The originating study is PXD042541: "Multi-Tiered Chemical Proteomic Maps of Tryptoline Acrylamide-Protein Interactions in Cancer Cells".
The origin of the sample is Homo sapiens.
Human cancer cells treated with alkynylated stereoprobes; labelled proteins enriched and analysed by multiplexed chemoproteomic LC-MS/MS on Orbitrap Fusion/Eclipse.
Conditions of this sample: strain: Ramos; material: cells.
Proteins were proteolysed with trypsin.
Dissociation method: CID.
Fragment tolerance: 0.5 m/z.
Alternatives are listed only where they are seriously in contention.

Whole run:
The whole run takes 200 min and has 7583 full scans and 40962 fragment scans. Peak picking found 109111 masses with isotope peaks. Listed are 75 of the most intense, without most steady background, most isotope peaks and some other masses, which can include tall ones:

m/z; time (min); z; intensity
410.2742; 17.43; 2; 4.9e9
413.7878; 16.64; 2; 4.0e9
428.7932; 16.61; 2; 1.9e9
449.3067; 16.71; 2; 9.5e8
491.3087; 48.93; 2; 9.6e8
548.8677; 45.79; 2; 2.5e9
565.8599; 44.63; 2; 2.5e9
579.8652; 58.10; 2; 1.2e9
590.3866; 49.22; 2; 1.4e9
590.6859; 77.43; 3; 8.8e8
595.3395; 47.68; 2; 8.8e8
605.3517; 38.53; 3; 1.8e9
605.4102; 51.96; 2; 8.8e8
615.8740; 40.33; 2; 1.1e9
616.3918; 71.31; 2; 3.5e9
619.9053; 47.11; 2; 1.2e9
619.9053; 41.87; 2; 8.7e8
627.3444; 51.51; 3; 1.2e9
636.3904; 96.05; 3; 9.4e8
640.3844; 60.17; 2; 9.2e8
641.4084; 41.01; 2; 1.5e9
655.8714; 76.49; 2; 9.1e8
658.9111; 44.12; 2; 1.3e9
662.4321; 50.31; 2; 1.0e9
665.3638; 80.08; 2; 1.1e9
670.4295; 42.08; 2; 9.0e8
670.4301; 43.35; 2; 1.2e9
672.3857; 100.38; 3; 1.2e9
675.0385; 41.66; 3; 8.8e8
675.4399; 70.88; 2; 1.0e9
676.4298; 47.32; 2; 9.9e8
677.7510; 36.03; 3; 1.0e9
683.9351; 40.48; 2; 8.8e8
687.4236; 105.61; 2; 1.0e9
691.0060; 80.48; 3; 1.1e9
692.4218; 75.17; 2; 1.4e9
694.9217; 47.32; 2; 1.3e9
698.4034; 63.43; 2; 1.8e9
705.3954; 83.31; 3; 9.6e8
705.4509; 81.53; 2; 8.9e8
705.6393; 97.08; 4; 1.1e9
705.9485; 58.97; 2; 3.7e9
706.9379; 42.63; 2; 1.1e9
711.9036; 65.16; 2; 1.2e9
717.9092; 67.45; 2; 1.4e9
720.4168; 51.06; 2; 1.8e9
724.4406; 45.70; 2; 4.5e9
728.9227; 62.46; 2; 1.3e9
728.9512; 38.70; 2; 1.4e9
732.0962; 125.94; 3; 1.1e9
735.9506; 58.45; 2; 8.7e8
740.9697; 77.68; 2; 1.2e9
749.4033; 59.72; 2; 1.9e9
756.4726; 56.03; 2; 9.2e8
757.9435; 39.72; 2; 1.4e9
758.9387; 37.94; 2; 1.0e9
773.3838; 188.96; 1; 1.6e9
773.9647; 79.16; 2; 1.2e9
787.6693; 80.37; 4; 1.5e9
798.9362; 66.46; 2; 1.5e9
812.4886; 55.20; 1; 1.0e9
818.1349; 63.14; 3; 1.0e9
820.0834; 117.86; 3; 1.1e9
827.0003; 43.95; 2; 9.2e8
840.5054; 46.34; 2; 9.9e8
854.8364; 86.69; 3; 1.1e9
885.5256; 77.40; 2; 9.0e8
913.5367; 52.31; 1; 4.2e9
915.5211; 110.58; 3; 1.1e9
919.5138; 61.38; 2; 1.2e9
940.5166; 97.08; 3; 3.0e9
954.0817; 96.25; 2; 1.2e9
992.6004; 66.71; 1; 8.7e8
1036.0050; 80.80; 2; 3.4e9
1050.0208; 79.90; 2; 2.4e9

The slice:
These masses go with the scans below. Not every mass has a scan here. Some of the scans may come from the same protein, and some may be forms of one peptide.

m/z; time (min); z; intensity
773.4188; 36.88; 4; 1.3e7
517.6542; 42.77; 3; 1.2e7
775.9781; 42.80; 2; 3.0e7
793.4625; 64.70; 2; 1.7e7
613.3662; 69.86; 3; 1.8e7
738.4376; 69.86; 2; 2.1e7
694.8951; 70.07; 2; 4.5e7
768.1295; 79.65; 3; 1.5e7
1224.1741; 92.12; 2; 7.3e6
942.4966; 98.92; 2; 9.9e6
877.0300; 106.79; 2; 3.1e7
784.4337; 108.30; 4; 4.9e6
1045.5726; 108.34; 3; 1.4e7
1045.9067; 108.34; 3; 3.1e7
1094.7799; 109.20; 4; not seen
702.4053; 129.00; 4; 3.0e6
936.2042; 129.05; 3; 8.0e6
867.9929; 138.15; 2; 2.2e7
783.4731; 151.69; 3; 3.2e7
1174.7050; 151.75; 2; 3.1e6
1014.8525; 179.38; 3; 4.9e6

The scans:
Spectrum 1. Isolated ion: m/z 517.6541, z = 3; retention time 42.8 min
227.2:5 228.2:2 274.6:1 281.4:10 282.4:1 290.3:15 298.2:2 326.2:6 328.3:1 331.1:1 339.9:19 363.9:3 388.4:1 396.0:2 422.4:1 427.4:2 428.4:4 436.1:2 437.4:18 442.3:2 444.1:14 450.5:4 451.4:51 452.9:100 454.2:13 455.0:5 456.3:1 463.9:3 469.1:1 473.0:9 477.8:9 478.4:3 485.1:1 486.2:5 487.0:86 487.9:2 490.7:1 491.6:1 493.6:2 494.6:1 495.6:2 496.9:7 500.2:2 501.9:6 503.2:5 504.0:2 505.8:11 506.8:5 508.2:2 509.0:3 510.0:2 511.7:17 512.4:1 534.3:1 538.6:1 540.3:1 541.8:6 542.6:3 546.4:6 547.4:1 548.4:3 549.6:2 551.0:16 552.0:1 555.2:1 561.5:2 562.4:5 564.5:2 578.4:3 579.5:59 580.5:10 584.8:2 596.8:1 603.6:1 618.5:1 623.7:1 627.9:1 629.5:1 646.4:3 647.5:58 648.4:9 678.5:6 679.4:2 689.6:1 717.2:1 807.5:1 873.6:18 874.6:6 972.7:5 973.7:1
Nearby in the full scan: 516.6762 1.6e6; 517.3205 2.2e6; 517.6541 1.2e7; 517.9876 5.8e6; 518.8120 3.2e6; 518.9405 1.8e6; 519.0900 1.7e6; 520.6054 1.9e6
Proposed peptide: [+304.2071]-AGLTPEVQK[+304.2071]
P(correct): 0.99
Source protein: Bifunctional 3'-5' exonuclease/ATP-dependent helicase WRN (WRN, Q14191)
Peaks accounted for:
mz,ion
451.4,y1
579.5,y2
290.3,y2(2+)
678.5,y3
339.9,y3(2+)
452.9,y5(2+)
546.4,b3
647.5,b4
873.6,b6
437.4,b6(2+)
972.7,b7
487.0,b7(2+)
562.4,y2-17
444.1,y5-18(2+)
363.9,b5-18(2+)
428.4,b6-18(2+)
477.8,b7-18(2+)
541.8,b8-18(2+)
551.0,b8(2+) or y7-18(2+)
511.7,precursor-18(3+)
547.4,b3 13C
580.5,y2 13C
648.4,b4 13C
679.4,y3 13C
874.6,b6 13C
973.7,b7 13C

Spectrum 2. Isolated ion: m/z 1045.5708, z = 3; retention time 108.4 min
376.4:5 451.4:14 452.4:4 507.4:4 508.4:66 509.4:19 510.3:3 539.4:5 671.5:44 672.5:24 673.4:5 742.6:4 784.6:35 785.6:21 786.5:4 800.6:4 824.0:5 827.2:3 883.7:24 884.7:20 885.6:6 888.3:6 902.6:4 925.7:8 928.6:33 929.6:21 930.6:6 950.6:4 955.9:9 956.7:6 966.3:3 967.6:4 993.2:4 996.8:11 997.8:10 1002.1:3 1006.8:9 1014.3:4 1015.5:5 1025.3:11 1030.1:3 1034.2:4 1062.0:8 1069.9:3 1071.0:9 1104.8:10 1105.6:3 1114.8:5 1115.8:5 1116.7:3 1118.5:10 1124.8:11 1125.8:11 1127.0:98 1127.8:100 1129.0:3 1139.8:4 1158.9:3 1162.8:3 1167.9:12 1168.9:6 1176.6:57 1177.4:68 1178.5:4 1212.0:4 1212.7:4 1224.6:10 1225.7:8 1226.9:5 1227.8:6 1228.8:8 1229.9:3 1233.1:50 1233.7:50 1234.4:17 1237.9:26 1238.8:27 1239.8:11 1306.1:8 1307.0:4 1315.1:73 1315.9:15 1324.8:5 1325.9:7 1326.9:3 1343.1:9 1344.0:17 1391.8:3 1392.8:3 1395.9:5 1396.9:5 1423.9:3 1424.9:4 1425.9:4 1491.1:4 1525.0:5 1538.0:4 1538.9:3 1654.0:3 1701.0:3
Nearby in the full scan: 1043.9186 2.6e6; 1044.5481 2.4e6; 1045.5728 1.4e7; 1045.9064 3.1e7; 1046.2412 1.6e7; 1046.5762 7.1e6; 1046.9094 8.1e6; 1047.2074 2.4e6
Proposed peptide: [+304.2071]-AYSSSQPVISAQEQETQIVLYGK[+304.2071]
P(correct): 0.99
Source protein: Bifunctional 3'-5' exonuclease/ATP-dependent helicase WRN (WRN, Q14191)
Peaks accounted for:
mz,ion
451.4,y1
508.4,y2
671.5,y3
784.6,y4
883.7,y5
996.8,y6
1124.8,y7
1212.0,y19(2+)
376.4,b1
539.4,b2
800.6,b5
928.6,b6
1237.9,b9
1324.8,b10
1395.9,b11
827.2,b13(2+)
955.9,b15(2+)
1127.0,b18(2+)
1233.1,b20(2+)
1343.1,b22(2+)
452.4,y1 13C
509.4,y2 13C
672.5,y3 13C
785.6,y4 13C
929.6,b6 13C
1396.9,b11 13C

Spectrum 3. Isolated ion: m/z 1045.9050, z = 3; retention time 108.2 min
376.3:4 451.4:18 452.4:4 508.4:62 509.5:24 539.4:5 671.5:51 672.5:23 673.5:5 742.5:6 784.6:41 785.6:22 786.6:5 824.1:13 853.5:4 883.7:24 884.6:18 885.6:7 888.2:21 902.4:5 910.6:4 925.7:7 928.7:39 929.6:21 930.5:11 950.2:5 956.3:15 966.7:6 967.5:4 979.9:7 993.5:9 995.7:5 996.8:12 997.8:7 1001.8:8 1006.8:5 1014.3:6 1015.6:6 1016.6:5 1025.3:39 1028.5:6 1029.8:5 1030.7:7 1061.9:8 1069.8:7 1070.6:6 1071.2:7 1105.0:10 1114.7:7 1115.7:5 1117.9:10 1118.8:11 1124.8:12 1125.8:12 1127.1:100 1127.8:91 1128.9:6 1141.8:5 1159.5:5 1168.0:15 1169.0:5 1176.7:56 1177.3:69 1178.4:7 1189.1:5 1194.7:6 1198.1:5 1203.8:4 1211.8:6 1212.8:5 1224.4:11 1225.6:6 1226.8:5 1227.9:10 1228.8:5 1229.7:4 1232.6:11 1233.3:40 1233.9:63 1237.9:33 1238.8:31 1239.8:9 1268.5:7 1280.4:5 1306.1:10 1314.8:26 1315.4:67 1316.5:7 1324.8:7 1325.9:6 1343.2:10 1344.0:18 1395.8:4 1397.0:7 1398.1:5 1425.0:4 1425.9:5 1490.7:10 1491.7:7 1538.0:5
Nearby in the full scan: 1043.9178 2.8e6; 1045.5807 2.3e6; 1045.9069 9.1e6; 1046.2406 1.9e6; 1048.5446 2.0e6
Proposed peptide: [+304.2071]-AYSSSQPVISAQEQ[+0.9840]ETQIVLYGK[+304.2071]
P(correct): 0.35
Other possibilities: [+304.2071]-AYSSSQPVISAQEQETQ[+0.9840]IVLYGK[+304.2071] - 0.35; [+304.2071]-AYSSSQPVISAQ[+0.9840]EQETQIVLYGK[+304.2071] - 0.20
Localization is not certain.
Source protein: Bifunctional 3'-5' exonuclease/ATP-dependent helicase WRN (WRN, Q14191)
Fragments explained for the first candidate:
mz,ion
451.4,y1
508.4,y2
671.5,y3
784.6,y4
883.7,y5
996.8,y6
1124.8,y7
742.5,y10(2+)
950.2,y14(2+)
1105.0,y17(2+)
376.3,b1
539.4,b2
928.7,b6
1237.9,b9
1324.8,b10
1395.8,b11
956.3,b15(2+)
1127.1,b18(2+)
1176.7,b19(2+)
1233.3,b20(2+)
1314.8,b21(2+)
1343.2,b22(2+)
910.6,b6-18
1061.9,b17-18(2+)
1224.4,b20-18(2+)
452.4,y1 13C
509.5,y2 13C
672.5,y3 13C
785.6,y4 13C
929.6,b6 13C
997.8,y6 13C
1238.8,b9 13C
1325.9,b10 13C

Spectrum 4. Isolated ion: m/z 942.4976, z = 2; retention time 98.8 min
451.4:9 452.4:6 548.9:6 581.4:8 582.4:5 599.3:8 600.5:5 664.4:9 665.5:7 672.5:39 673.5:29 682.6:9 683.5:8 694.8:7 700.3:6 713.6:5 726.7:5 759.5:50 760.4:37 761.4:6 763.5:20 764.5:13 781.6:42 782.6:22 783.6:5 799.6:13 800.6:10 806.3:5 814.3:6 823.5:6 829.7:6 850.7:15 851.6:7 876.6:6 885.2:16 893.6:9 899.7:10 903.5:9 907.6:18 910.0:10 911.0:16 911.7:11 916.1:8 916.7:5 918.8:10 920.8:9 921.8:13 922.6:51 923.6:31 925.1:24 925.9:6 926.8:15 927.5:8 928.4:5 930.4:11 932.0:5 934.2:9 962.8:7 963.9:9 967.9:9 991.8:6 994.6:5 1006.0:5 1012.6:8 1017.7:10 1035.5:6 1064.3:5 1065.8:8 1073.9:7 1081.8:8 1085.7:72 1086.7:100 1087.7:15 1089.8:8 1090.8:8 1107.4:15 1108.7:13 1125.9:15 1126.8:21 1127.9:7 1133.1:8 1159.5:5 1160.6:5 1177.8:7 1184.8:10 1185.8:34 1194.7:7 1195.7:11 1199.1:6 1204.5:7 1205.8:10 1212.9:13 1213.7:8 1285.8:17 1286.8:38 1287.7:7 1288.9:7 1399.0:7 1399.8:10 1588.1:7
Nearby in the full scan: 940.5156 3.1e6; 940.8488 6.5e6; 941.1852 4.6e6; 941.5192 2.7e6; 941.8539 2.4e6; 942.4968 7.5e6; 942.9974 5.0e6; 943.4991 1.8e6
Proposed peptide: not identified

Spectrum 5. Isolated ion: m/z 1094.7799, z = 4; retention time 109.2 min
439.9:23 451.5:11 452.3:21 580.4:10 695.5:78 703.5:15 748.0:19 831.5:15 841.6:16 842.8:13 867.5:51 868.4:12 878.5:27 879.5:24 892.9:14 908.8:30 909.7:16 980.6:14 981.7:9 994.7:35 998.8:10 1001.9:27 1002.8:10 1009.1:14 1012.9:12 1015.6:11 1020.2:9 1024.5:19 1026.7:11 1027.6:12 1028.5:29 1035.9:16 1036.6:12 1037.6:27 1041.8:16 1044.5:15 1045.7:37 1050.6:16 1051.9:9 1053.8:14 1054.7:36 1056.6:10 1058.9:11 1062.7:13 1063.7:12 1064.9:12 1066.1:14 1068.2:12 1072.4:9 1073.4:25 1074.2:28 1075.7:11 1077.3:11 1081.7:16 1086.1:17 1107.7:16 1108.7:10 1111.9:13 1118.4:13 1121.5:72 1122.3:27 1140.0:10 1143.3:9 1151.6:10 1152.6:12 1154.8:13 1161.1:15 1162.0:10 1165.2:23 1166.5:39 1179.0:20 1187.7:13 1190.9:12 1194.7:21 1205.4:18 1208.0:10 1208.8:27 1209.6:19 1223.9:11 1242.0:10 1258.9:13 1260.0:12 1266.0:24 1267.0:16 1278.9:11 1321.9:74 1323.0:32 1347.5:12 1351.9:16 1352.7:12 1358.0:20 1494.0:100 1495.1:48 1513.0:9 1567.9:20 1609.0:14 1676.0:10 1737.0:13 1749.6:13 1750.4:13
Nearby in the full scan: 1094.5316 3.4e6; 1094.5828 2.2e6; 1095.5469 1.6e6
Proposed peptide: [+304.2071]-QC[+57.0215]LEDSDAGASNEYDSSPAAWNK[+304.2071]EDFPWSGK[+304.2071] selected as M+2
P(correct): 0.35
Other possibilities: [+304.2071]-QC[+57.0215]LEDSDAGASNEYDSSPAAWN[+0.9840]K[+304.2071]EDFPWSGK[+304.2071] selected as M+1 - 0.25; [+304.2071]-QC[+57.0215]LEDSDAGASN[+0.9840]EYDSSPAAWNK[+304.2071]EDFPWSGK[+304.2071] selected as M+1 - 0.25; none of these - 0.15
A deamidated peptide is hard to tell from a heavier isotope of the unmodified one.
Source protein: ATP-dependent DNA helicase Q1 (RECQL, P46063)
Fragments explained for the first candidate:
mz,ion
451.5,y1
878.5,y5
1121.5,y14(2+)
1266.0,y17(2+)
1347.5,y18(2+)
1037.6,b6
1152.6,b7
980.6,b15(2+)
1151.6,b19(2+)

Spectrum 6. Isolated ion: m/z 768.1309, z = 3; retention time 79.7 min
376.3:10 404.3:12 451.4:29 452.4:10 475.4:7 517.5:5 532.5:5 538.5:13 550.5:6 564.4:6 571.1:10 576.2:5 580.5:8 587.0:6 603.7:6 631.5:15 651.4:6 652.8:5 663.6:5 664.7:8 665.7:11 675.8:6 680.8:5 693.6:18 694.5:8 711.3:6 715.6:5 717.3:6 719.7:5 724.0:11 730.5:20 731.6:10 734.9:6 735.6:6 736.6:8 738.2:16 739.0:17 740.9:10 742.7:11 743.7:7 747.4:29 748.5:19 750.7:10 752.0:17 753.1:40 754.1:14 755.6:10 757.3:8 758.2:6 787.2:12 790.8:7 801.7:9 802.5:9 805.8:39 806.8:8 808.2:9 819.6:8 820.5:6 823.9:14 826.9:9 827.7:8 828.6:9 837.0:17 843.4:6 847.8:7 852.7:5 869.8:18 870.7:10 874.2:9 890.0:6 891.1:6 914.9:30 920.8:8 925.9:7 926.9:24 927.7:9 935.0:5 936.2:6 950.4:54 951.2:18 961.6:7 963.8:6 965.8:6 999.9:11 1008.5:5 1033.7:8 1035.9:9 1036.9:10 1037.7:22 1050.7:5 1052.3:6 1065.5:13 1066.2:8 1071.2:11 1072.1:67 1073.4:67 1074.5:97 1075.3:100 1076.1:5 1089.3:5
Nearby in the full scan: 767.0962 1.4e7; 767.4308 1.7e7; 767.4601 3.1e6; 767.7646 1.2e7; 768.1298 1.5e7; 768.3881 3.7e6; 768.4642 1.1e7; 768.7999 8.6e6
Proposed peptide: [+304.2071]-VAGVVAPTLPREDLEK[+304.2071]
P(correct): 0.99
Source protein: ATP-dependent DNA helicase Q1 (RECQL, P46063)
Peaks accounted for:
mz,ion
451.4,y1
580.5,y2
693.6,y3
787.2,y11(2+)
914.9,y14(2+)
950.4,y15(2+)
404.3,b1
475.4,b2
532.5,b3
631.5,b4
730.5,b5
801.7,b6
999.9,b8
805.8,b13(2+)
926.9,b15(2+)
376.3,a1
452.4,y1 13C
694.5,y3 13C
731.6,b5 13C

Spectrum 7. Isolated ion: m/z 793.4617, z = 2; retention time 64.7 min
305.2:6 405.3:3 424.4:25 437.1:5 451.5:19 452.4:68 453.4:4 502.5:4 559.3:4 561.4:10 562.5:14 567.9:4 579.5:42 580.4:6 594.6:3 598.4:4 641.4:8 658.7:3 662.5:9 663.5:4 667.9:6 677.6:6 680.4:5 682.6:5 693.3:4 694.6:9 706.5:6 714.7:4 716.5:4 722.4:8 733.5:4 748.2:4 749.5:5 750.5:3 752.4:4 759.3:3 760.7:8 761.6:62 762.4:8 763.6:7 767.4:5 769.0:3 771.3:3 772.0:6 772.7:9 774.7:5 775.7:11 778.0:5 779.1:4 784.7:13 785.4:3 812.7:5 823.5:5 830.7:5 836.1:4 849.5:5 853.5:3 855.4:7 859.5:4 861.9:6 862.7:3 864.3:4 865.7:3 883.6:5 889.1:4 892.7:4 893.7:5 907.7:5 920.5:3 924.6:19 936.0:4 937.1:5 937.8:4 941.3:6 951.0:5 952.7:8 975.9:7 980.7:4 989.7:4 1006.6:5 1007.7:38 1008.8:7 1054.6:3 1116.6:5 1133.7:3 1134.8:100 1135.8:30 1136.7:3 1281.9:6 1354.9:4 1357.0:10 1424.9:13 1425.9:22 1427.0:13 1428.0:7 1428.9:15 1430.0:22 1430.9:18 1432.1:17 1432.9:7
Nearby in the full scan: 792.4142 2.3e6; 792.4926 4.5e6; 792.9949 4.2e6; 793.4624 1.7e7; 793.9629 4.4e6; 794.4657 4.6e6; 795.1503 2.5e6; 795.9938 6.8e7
Proposed peptide: [+304.2071]-FPLTEDQK[+304.2071]
P(correct): 0.99
Source protein: Bifunctional 3'-5' exonuclease/ATP-dependent helicase WRN (WRN, Q14191)
Peaks accounted for:
mz,ion
451.5,y1
579.5,y2
694.6,y3
924.6,y5
1134.8,y7
452.4,b1
662.5,b3
892.7,b5
1007.7,b6
562.5,y2-17
989.7,b6-18
424.4,a1
784.7,precursor-18(2+)
453.4,b1 13C
580.4,y2 13C
663.5,b3 13C
1008.8,b6 13C
1135.8,y7 13C

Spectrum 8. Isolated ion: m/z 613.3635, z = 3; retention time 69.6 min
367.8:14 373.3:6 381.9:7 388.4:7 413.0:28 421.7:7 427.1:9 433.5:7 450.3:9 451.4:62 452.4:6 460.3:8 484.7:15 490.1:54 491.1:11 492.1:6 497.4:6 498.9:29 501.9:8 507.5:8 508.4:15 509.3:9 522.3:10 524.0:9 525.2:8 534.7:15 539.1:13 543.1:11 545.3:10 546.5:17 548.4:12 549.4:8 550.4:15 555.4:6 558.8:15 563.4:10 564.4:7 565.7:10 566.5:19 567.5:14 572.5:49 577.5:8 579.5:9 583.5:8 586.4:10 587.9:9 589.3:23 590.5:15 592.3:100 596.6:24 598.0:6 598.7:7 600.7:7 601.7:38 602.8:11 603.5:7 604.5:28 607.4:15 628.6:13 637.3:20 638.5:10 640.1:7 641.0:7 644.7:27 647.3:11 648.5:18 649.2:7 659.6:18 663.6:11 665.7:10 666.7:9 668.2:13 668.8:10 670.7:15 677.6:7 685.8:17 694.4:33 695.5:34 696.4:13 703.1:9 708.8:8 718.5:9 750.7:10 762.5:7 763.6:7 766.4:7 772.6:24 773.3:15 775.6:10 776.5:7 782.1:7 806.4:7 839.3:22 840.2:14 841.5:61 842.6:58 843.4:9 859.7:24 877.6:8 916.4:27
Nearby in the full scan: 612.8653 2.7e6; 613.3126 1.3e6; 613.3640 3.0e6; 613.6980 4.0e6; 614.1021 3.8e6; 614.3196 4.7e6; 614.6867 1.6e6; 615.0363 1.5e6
Proposed peptide: [+304.2071]-QIILSHFEDK[+304.2071]
P(correct): 0.99
Source protein: Bifunctional 3'-5' exonuclease/ATP-dependent helicase WRN (WRN, Q14191)
Peaks accounted for:
mz,ion
451.4,y1
566.5,y2
695.5,y3
842.6,y4
546.5,b2
659.6,b3
772.6,b4
859.7,b5
498.9,b6(2+)
572.5,b7(2+)
694.4,b9(2+)
548.4,y2-18
490.1,b6-18(2+) or y5(2+)
452.4,y1 13C
696.4,y3 13C
843.4,y4 13C

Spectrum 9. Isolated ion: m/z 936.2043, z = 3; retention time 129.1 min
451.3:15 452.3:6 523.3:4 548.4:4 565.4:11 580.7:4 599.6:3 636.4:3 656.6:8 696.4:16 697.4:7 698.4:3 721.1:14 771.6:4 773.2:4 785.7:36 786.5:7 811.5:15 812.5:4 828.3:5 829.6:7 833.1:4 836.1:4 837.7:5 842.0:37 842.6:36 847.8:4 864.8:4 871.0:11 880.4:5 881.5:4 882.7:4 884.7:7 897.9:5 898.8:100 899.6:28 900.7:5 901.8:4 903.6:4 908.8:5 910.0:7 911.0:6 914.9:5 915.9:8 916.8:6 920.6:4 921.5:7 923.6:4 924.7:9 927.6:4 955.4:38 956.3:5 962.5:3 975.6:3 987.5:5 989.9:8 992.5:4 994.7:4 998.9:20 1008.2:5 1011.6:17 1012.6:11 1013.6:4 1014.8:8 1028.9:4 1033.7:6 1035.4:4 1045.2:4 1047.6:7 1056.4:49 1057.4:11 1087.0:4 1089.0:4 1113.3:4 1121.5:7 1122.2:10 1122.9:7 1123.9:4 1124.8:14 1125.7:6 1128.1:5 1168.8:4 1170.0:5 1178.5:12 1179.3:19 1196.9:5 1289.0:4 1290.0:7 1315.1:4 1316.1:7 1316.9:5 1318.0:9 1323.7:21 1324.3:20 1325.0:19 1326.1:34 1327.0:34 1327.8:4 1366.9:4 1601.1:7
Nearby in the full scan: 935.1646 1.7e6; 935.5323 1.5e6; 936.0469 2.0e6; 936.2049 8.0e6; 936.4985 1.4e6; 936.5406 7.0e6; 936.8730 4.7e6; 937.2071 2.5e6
Proposed peptide: [+304.2071]-FAINK[+304.2071]EEEILLSDMNK[+304.2071]
P(correct): 0.99
Source protein: Bifunctional 3'-5' exonuclease/ATP-dependent helicase WRN (WRN, Q14191)
Peaks accounted for:
mz,ion
451.3,y1
565.4,y2
696.4,y3
811.5,y4
1011.6,y6
1124.8,y7
1366.9,y9
523.3,b2
636.4,b3
721.1,b7(2+)
785.7,b8(2+)
842.0,b9(2+)
898.8,b10(2+)
955.4,b11(2+)
998.9,b12(2+)
1056.4,b13(2+)
548.4,y2-17
1178.5,y15(2+) or b15(2+)
697.4,y3 13C
812.5,y4 13C
1012.6,y6 13C
1125.7,y7 13C

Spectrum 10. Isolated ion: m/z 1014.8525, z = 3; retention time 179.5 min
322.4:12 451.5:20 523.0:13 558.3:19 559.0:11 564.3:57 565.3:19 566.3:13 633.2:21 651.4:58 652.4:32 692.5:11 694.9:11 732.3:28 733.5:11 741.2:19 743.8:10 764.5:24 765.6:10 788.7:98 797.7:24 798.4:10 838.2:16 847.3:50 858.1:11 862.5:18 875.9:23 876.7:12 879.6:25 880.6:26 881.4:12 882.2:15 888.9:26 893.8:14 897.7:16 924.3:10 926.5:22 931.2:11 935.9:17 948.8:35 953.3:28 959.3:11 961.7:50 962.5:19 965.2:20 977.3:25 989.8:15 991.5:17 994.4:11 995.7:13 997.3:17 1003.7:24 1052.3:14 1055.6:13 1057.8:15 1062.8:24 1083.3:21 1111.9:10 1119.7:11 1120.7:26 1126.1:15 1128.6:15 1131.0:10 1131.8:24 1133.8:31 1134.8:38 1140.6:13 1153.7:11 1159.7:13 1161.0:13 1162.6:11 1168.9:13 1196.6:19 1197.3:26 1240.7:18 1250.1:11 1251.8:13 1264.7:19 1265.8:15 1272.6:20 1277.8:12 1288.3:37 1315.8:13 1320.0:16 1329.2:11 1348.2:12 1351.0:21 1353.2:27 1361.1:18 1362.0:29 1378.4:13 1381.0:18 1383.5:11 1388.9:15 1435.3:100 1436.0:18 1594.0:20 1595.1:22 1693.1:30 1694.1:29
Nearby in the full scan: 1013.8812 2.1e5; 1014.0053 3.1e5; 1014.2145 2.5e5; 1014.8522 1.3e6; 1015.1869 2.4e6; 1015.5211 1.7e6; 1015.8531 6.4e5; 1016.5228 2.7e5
Proposed peptide: [+304.2071]-ELADDITAMDTLVTELQDLSNQFR
P(correct): 0.99
Source protein: Tetratricopeptide repeat protein 27 (TTC27, Q6P3X3)
Peaks accounted for:
mz,ion
322.4,y2
564.3,y4
651.4,y5
764.5,y6
879.6,y7
1120.7,y9
1351.0,y11
733.5,b4
961.7,b6
1062.8,b7
1133.8,b8
1264.7,b9
1594.0,b12
797.7,b12(2+)
1693.1,b13
847.3,b13(2+)
897.7,b14(2+)
788.7,b12-18(2+)
1288.3,b21-18(2+)
565.3,y4 13C
652.4,y5 13C
765.6,y6 13C
962.5,b6 13C
1265.8,b9 13C
1595.1,b12 13C
1694.1,b13 13C

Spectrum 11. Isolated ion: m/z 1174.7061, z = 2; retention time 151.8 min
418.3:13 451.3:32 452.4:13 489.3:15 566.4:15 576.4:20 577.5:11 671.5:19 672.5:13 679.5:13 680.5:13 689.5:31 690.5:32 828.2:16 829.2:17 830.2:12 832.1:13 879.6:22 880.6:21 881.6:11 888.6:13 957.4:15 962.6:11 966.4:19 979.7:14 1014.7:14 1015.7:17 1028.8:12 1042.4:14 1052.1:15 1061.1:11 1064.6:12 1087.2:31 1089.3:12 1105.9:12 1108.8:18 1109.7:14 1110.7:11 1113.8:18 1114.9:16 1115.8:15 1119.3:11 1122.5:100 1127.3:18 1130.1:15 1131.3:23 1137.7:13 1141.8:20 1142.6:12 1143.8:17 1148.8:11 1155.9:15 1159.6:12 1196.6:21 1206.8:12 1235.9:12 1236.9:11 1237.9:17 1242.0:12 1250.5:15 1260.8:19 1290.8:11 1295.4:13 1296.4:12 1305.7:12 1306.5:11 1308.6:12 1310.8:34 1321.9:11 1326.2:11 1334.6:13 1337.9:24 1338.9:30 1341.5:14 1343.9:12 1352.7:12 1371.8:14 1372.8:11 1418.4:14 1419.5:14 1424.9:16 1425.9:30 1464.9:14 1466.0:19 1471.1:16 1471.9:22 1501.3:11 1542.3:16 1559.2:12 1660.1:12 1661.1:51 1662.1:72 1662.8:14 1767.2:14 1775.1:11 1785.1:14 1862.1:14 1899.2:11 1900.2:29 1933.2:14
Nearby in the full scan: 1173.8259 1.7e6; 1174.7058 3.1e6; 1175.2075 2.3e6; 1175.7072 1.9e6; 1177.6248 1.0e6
Proposed peptide: [+304.2071]-IASLPVEVQEVSLLDK[+304.2071]
P(correct): 0.90
Source protein: Regulation of nuclear pre-mRNA domain-containing protein 1A (RPRD1A, Q96P16)
Peaks accounted for:
mz,ion
451.3,y1
566.4,y2
679.5,y3
879.6,y5
1660.1,y12
418.3,b1
489.3,b2
576.4,b3
689.5,b4
1014.7,b7
1113.8,b8
671.5,b4-18
452.4,y1 13C
1114.9,b8 13C

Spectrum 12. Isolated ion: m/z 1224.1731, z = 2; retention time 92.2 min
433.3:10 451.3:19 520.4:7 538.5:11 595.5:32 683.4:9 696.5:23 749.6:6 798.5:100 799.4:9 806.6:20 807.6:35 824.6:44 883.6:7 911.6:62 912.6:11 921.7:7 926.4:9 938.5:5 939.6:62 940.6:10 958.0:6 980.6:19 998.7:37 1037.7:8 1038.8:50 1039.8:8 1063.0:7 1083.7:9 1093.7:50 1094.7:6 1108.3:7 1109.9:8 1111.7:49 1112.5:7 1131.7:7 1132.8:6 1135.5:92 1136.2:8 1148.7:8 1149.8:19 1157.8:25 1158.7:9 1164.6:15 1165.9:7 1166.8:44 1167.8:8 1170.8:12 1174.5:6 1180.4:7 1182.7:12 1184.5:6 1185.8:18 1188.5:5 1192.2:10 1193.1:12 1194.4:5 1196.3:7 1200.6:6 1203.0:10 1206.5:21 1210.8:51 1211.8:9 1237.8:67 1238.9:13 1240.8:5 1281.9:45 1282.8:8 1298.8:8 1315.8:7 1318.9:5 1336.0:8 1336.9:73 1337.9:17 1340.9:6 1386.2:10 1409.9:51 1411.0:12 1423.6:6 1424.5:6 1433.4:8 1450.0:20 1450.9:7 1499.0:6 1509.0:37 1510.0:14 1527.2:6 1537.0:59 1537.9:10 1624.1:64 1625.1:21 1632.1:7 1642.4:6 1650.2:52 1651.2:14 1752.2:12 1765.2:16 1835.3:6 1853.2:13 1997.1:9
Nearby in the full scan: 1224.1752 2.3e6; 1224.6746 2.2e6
Proposed peptide: [+304.2071]-QSYDISIVAQVDQTGSK[+304.2071]
P(correct): 0.99
Source protein: Histone-arginine methyltransferase CARM1 (CARM1, Q86X55)
Peaks accounted for:
mz,ion
538.5,y2
595.5,y3
696.5,y4
824.6,y5
939.6,y6
1038.8,y7
1166.8,y8
1237.8,y9
1336.9,y10
1450.0,y11
1537.0,y12
1650.2,y13
1765.2,y14
433.3,b1
798.5,b4
911.6,b5
998.7,b6
1111.7,b7
1210.8,b8
1281.9,b9
1409.9,b10
1509.0,b11
1624.1,b12
1752.2,b13
1853.2,b14
1997.1,b16
806.6,y5-18
807.6,y5-17
921.7,y6-18
1148.7,y8-18
1149.8,y8-17
1318.9,y10-18
1632.1,y13-18
980.6,b6-18
1093.7,b7-18
1835.3,b14-18
883.6,a5
799.4,b4 13C
912.6,b5 13C
940.6,y6 13C
1039.8,y7 13C
1167.8,y8 13C
1211.8,b8 13C
1238.9,y9 13C
1282.8,b9 13C
1337.9,y10 13C
1411.0,b10 13C
1450.9,y11 13C
1510.0,b11 13C
1537.9,y12 13C
1625.1,b12 13C
1651.2,y13 13C

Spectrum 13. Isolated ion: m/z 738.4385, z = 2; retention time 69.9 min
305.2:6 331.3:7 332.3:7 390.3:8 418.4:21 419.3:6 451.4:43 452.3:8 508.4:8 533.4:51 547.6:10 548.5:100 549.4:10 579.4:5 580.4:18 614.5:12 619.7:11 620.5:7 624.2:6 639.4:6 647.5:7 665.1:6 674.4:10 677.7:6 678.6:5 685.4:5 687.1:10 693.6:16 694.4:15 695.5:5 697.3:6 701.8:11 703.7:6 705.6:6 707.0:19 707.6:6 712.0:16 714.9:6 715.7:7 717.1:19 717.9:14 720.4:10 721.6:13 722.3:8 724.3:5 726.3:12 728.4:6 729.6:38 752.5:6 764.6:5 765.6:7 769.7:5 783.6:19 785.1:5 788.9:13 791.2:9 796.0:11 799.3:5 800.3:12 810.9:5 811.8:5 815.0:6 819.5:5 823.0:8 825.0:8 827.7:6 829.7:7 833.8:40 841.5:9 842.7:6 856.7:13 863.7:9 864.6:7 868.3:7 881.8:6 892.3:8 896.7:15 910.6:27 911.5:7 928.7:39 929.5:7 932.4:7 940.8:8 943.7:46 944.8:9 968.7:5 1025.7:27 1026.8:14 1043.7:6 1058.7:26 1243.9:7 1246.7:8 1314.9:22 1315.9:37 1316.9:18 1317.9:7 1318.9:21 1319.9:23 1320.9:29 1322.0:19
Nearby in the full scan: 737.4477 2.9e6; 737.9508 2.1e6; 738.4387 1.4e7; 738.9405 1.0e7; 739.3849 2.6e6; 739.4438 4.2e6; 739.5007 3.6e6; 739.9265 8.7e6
Proposed peptide: [+304.2071]-IDSYLEK[+304.2071]
P(correct): 0.99
Source protein: Tetratricopeptide repeat protein 27 (TTC27, Q6P3X3)
Peaks accounted for:
mz,ion
451.4,y1
580.4,y2
693.6,y3
856.7,y4
943.7,y5
1058.7,y6
418.4,b1
533.4,b2
783.6,b4
896.7,b5
1025.7,b6
765.6,b4-18
390.3,a1
729.6,precursor-18(2+)
419.3,b1 13C
452.3,y1 13C
944.8,y5 13C
1026.8,b6 13C

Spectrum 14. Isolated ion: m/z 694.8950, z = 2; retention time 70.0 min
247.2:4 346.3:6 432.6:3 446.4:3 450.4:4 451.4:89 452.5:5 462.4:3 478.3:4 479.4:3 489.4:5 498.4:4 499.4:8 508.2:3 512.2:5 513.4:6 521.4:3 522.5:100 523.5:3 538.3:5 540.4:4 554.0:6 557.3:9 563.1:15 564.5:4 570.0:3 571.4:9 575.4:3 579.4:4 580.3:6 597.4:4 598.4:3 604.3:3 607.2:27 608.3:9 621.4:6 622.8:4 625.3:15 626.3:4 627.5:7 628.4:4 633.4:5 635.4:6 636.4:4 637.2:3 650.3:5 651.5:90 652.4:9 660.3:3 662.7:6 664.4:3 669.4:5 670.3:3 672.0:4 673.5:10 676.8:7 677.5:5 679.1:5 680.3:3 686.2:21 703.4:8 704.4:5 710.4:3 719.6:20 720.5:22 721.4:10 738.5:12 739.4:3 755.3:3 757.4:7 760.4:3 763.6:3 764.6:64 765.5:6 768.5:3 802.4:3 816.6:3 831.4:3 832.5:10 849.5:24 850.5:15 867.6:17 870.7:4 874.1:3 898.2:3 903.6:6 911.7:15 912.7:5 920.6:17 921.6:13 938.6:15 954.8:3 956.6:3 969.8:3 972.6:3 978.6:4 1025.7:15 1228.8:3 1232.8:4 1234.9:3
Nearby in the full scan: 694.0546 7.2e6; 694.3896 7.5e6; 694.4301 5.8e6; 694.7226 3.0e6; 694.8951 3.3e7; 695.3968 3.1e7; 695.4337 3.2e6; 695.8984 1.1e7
Proposed peptide: YTVNFLEAK[+304.2071]
P(correct): 0.99
Source protein: Histone-arginine methyltransferase CARM1 (CARM1, Q86X55)
Peaks accounted for:
mz,ion
451.4,y1
522.5,y2
651.5,y3
764.6,y4
911.7,y5
1025.7,y6
563.1,y7(2+)
478.3,b4
625.3,b5
738.5,b6
867.6,b7
938.6,b8
247.2,b2-18
346.3,b3-18
720.5,b6-18
849.5,b7-18
920.6,b8-18
597.4,a5
710.4,a6
686.2,precursor-18(2+)
452.5,y1 13C
523.5,y2 13C
626.3,b5 13C
652.4,y3 13C
739.4,b6 13C
765.5,y4 13C
912.7,y5 13C

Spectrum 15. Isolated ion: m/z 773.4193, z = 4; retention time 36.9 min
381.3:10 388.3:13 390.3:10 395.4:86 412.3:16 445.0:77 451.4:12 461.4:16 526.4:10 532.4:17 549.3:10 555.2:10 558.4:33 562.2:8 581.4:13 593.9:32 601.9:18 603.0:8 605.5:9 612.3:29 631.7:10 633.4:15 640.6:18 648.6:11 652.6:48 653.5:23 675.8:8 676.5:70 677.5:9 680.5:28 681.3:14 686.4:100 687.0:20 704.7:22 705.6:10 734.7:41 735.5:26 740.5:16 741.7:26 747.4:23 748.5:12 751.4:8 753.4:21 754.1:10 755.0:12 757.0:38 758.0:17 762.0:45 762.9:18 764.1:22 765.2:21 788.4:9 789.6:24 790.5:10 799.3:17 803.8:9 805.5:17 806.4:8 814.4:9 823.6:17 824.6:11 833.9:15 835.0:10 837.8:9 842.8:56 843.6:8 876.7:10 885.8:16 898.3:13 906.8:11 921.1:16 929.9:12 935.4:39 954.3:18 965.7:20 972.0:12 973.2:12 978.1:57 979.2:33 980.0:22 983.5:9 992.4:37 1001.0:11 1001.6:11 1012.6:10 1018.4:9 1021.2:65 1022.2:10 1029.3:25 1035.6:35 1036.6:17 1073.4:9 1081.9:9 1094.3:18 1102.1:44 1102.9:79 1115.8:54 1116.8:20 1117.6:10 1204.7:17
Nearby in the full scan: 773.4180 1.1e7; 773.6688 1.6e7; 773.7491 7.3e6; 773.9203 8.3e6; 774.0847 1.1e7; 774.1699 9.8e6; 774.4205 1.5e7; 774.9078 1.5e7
Proposed peptide: [+304.2071]-LYAHVYGNGQSEK[+304.2071]PDENEK[+304.2071]
P(correct): 0.99
Source protein: Tetratricopeptide repeat protein 27 (TTC27, Q6P3X3)
Peaks accounted for:
mz,ion
451.4,y1
823.6,y4
1035.6,y6
842.8,y9(2+)
906.8,y10(2+)
935.4,y11(2+)
992.4,y12(2+)
1102.1,y14(2+)
581.4,b2
652.6,b3
789.6,b4
395.4,b4(2+)
445.0,b5(2+)
526.4,b6(2+)
640.6,b9(2+)
704.7,b10(2+)
686.4,b13(3+)
757.0,b15(3+)
390.3,a1
653.5,b3 13C
790.5,b4 13C
824.6,y4 13C
1036.6,y6 13C

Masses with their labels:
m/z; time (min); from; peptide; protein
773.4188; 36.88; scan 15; [+304.2071]-LYAHVYGNGQSEK[+304.2071]PDENEK[+304.2071]; TTC27
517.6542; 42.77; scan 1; [+304.2071]-AGLTPEVQK[+304.2071]; WRN
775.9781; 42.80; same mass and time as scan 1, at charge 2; [+304.2071]-AGLTPEVQK[+304.2071]; WRN
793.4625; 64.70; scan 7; [+304.2071]-FPLTEDQK[+304.2071]; WRN
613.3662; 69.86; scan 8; [+304.2071]-QIILSHFEDK[+304.2071]; WRN
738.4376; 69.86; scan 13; [+304.2071]-IDSYLEK[+304.2071]; TTC27
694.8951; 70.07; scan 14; YTVNFLEAK[+304.2071]; CARM1
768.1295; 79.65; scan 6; [+304.2071]-VAGVVAPTLPREDLEK[+304.2071]; RECQL
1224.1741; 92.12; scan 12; [+304.2071]-QSYDISIVAQVDQTGSK[+304.2071]; CARM1
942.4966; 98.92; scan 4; unlabelled; -
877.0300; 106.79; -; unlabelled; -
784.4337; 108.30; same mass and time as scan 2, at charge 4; [+304.2071]-AYSSSQPVISAQEQETQIVLYGK[+304.2071]; WRN
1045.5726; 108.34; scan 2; [+304.2071]-AYSSSQPVISAQEQETQIVLYGK[+304.2071]; WRN
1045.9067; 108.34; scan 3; [+304.2071]-AYSSSQPVISAQEQ[+0.9840]ETQIVLYGK[+304.2071] (site uncertain); WRN
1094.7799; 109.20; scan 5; [+304.2071]-QC[+57.0215]LEDSDAGASNEYDSSPAAWNK[+304.2071]EDFPWSGK[+304.2071] selected as M+2 (uncertain); RECQL
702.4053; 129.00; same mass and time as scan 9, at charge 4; [+304.2071]-FAINK[+304.2071]EEEILLSDMNK[+304.2071]; WRN
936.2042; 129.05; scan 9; [+304.2071]-FAINK[+304.2071]EEEILLSDMNK[+304.2071]; WRN
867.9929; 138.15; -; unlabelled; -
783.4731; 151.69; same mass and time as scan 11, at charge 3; [+304.2071]-IASLPVEVQEVSLLDK[+304.2071]; RPRD1A
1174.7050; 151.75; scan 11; [+304.2071]-IASLPVEVQEVSLLDK[+304.2071]; RPRD1A
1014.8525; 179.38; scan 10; [+304.2071]-ELADDITAMDTLVTELQDLSNQFR; TTC27

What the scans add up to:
- Scans 1, 2, 3, 7, 8 and 9: 5 peptides of Bifunctional 3'-5' exonuclease/ATP-dependent helicase WRN (WRN, Q14191). These scans cover residues 203-210, 237-252, 911-920, 1137-1159 and 1306-1314 of its 1432 residues.
- Scans 5 and 6: 2 peptides of ATP-dependent DNA helicase Q1 (RECQL, P46063). These scans cover residues 48-78 and 529-544 of its 649 residues.
- Scans 10, 13 and 15: 3 peptides of Tetratricopeptide repeat protein 27 (TTC27, Q6P3X3). These scans cover residues 66-72, 714-732 and 817-840 of its 843 residues.
- Scans 12 and 14: 2 peptides of Histone-arginine methyltransferase CARM1 (CARM1, Q86X55). These scans cover residues 355-363 and 446-462 of its 608 residues.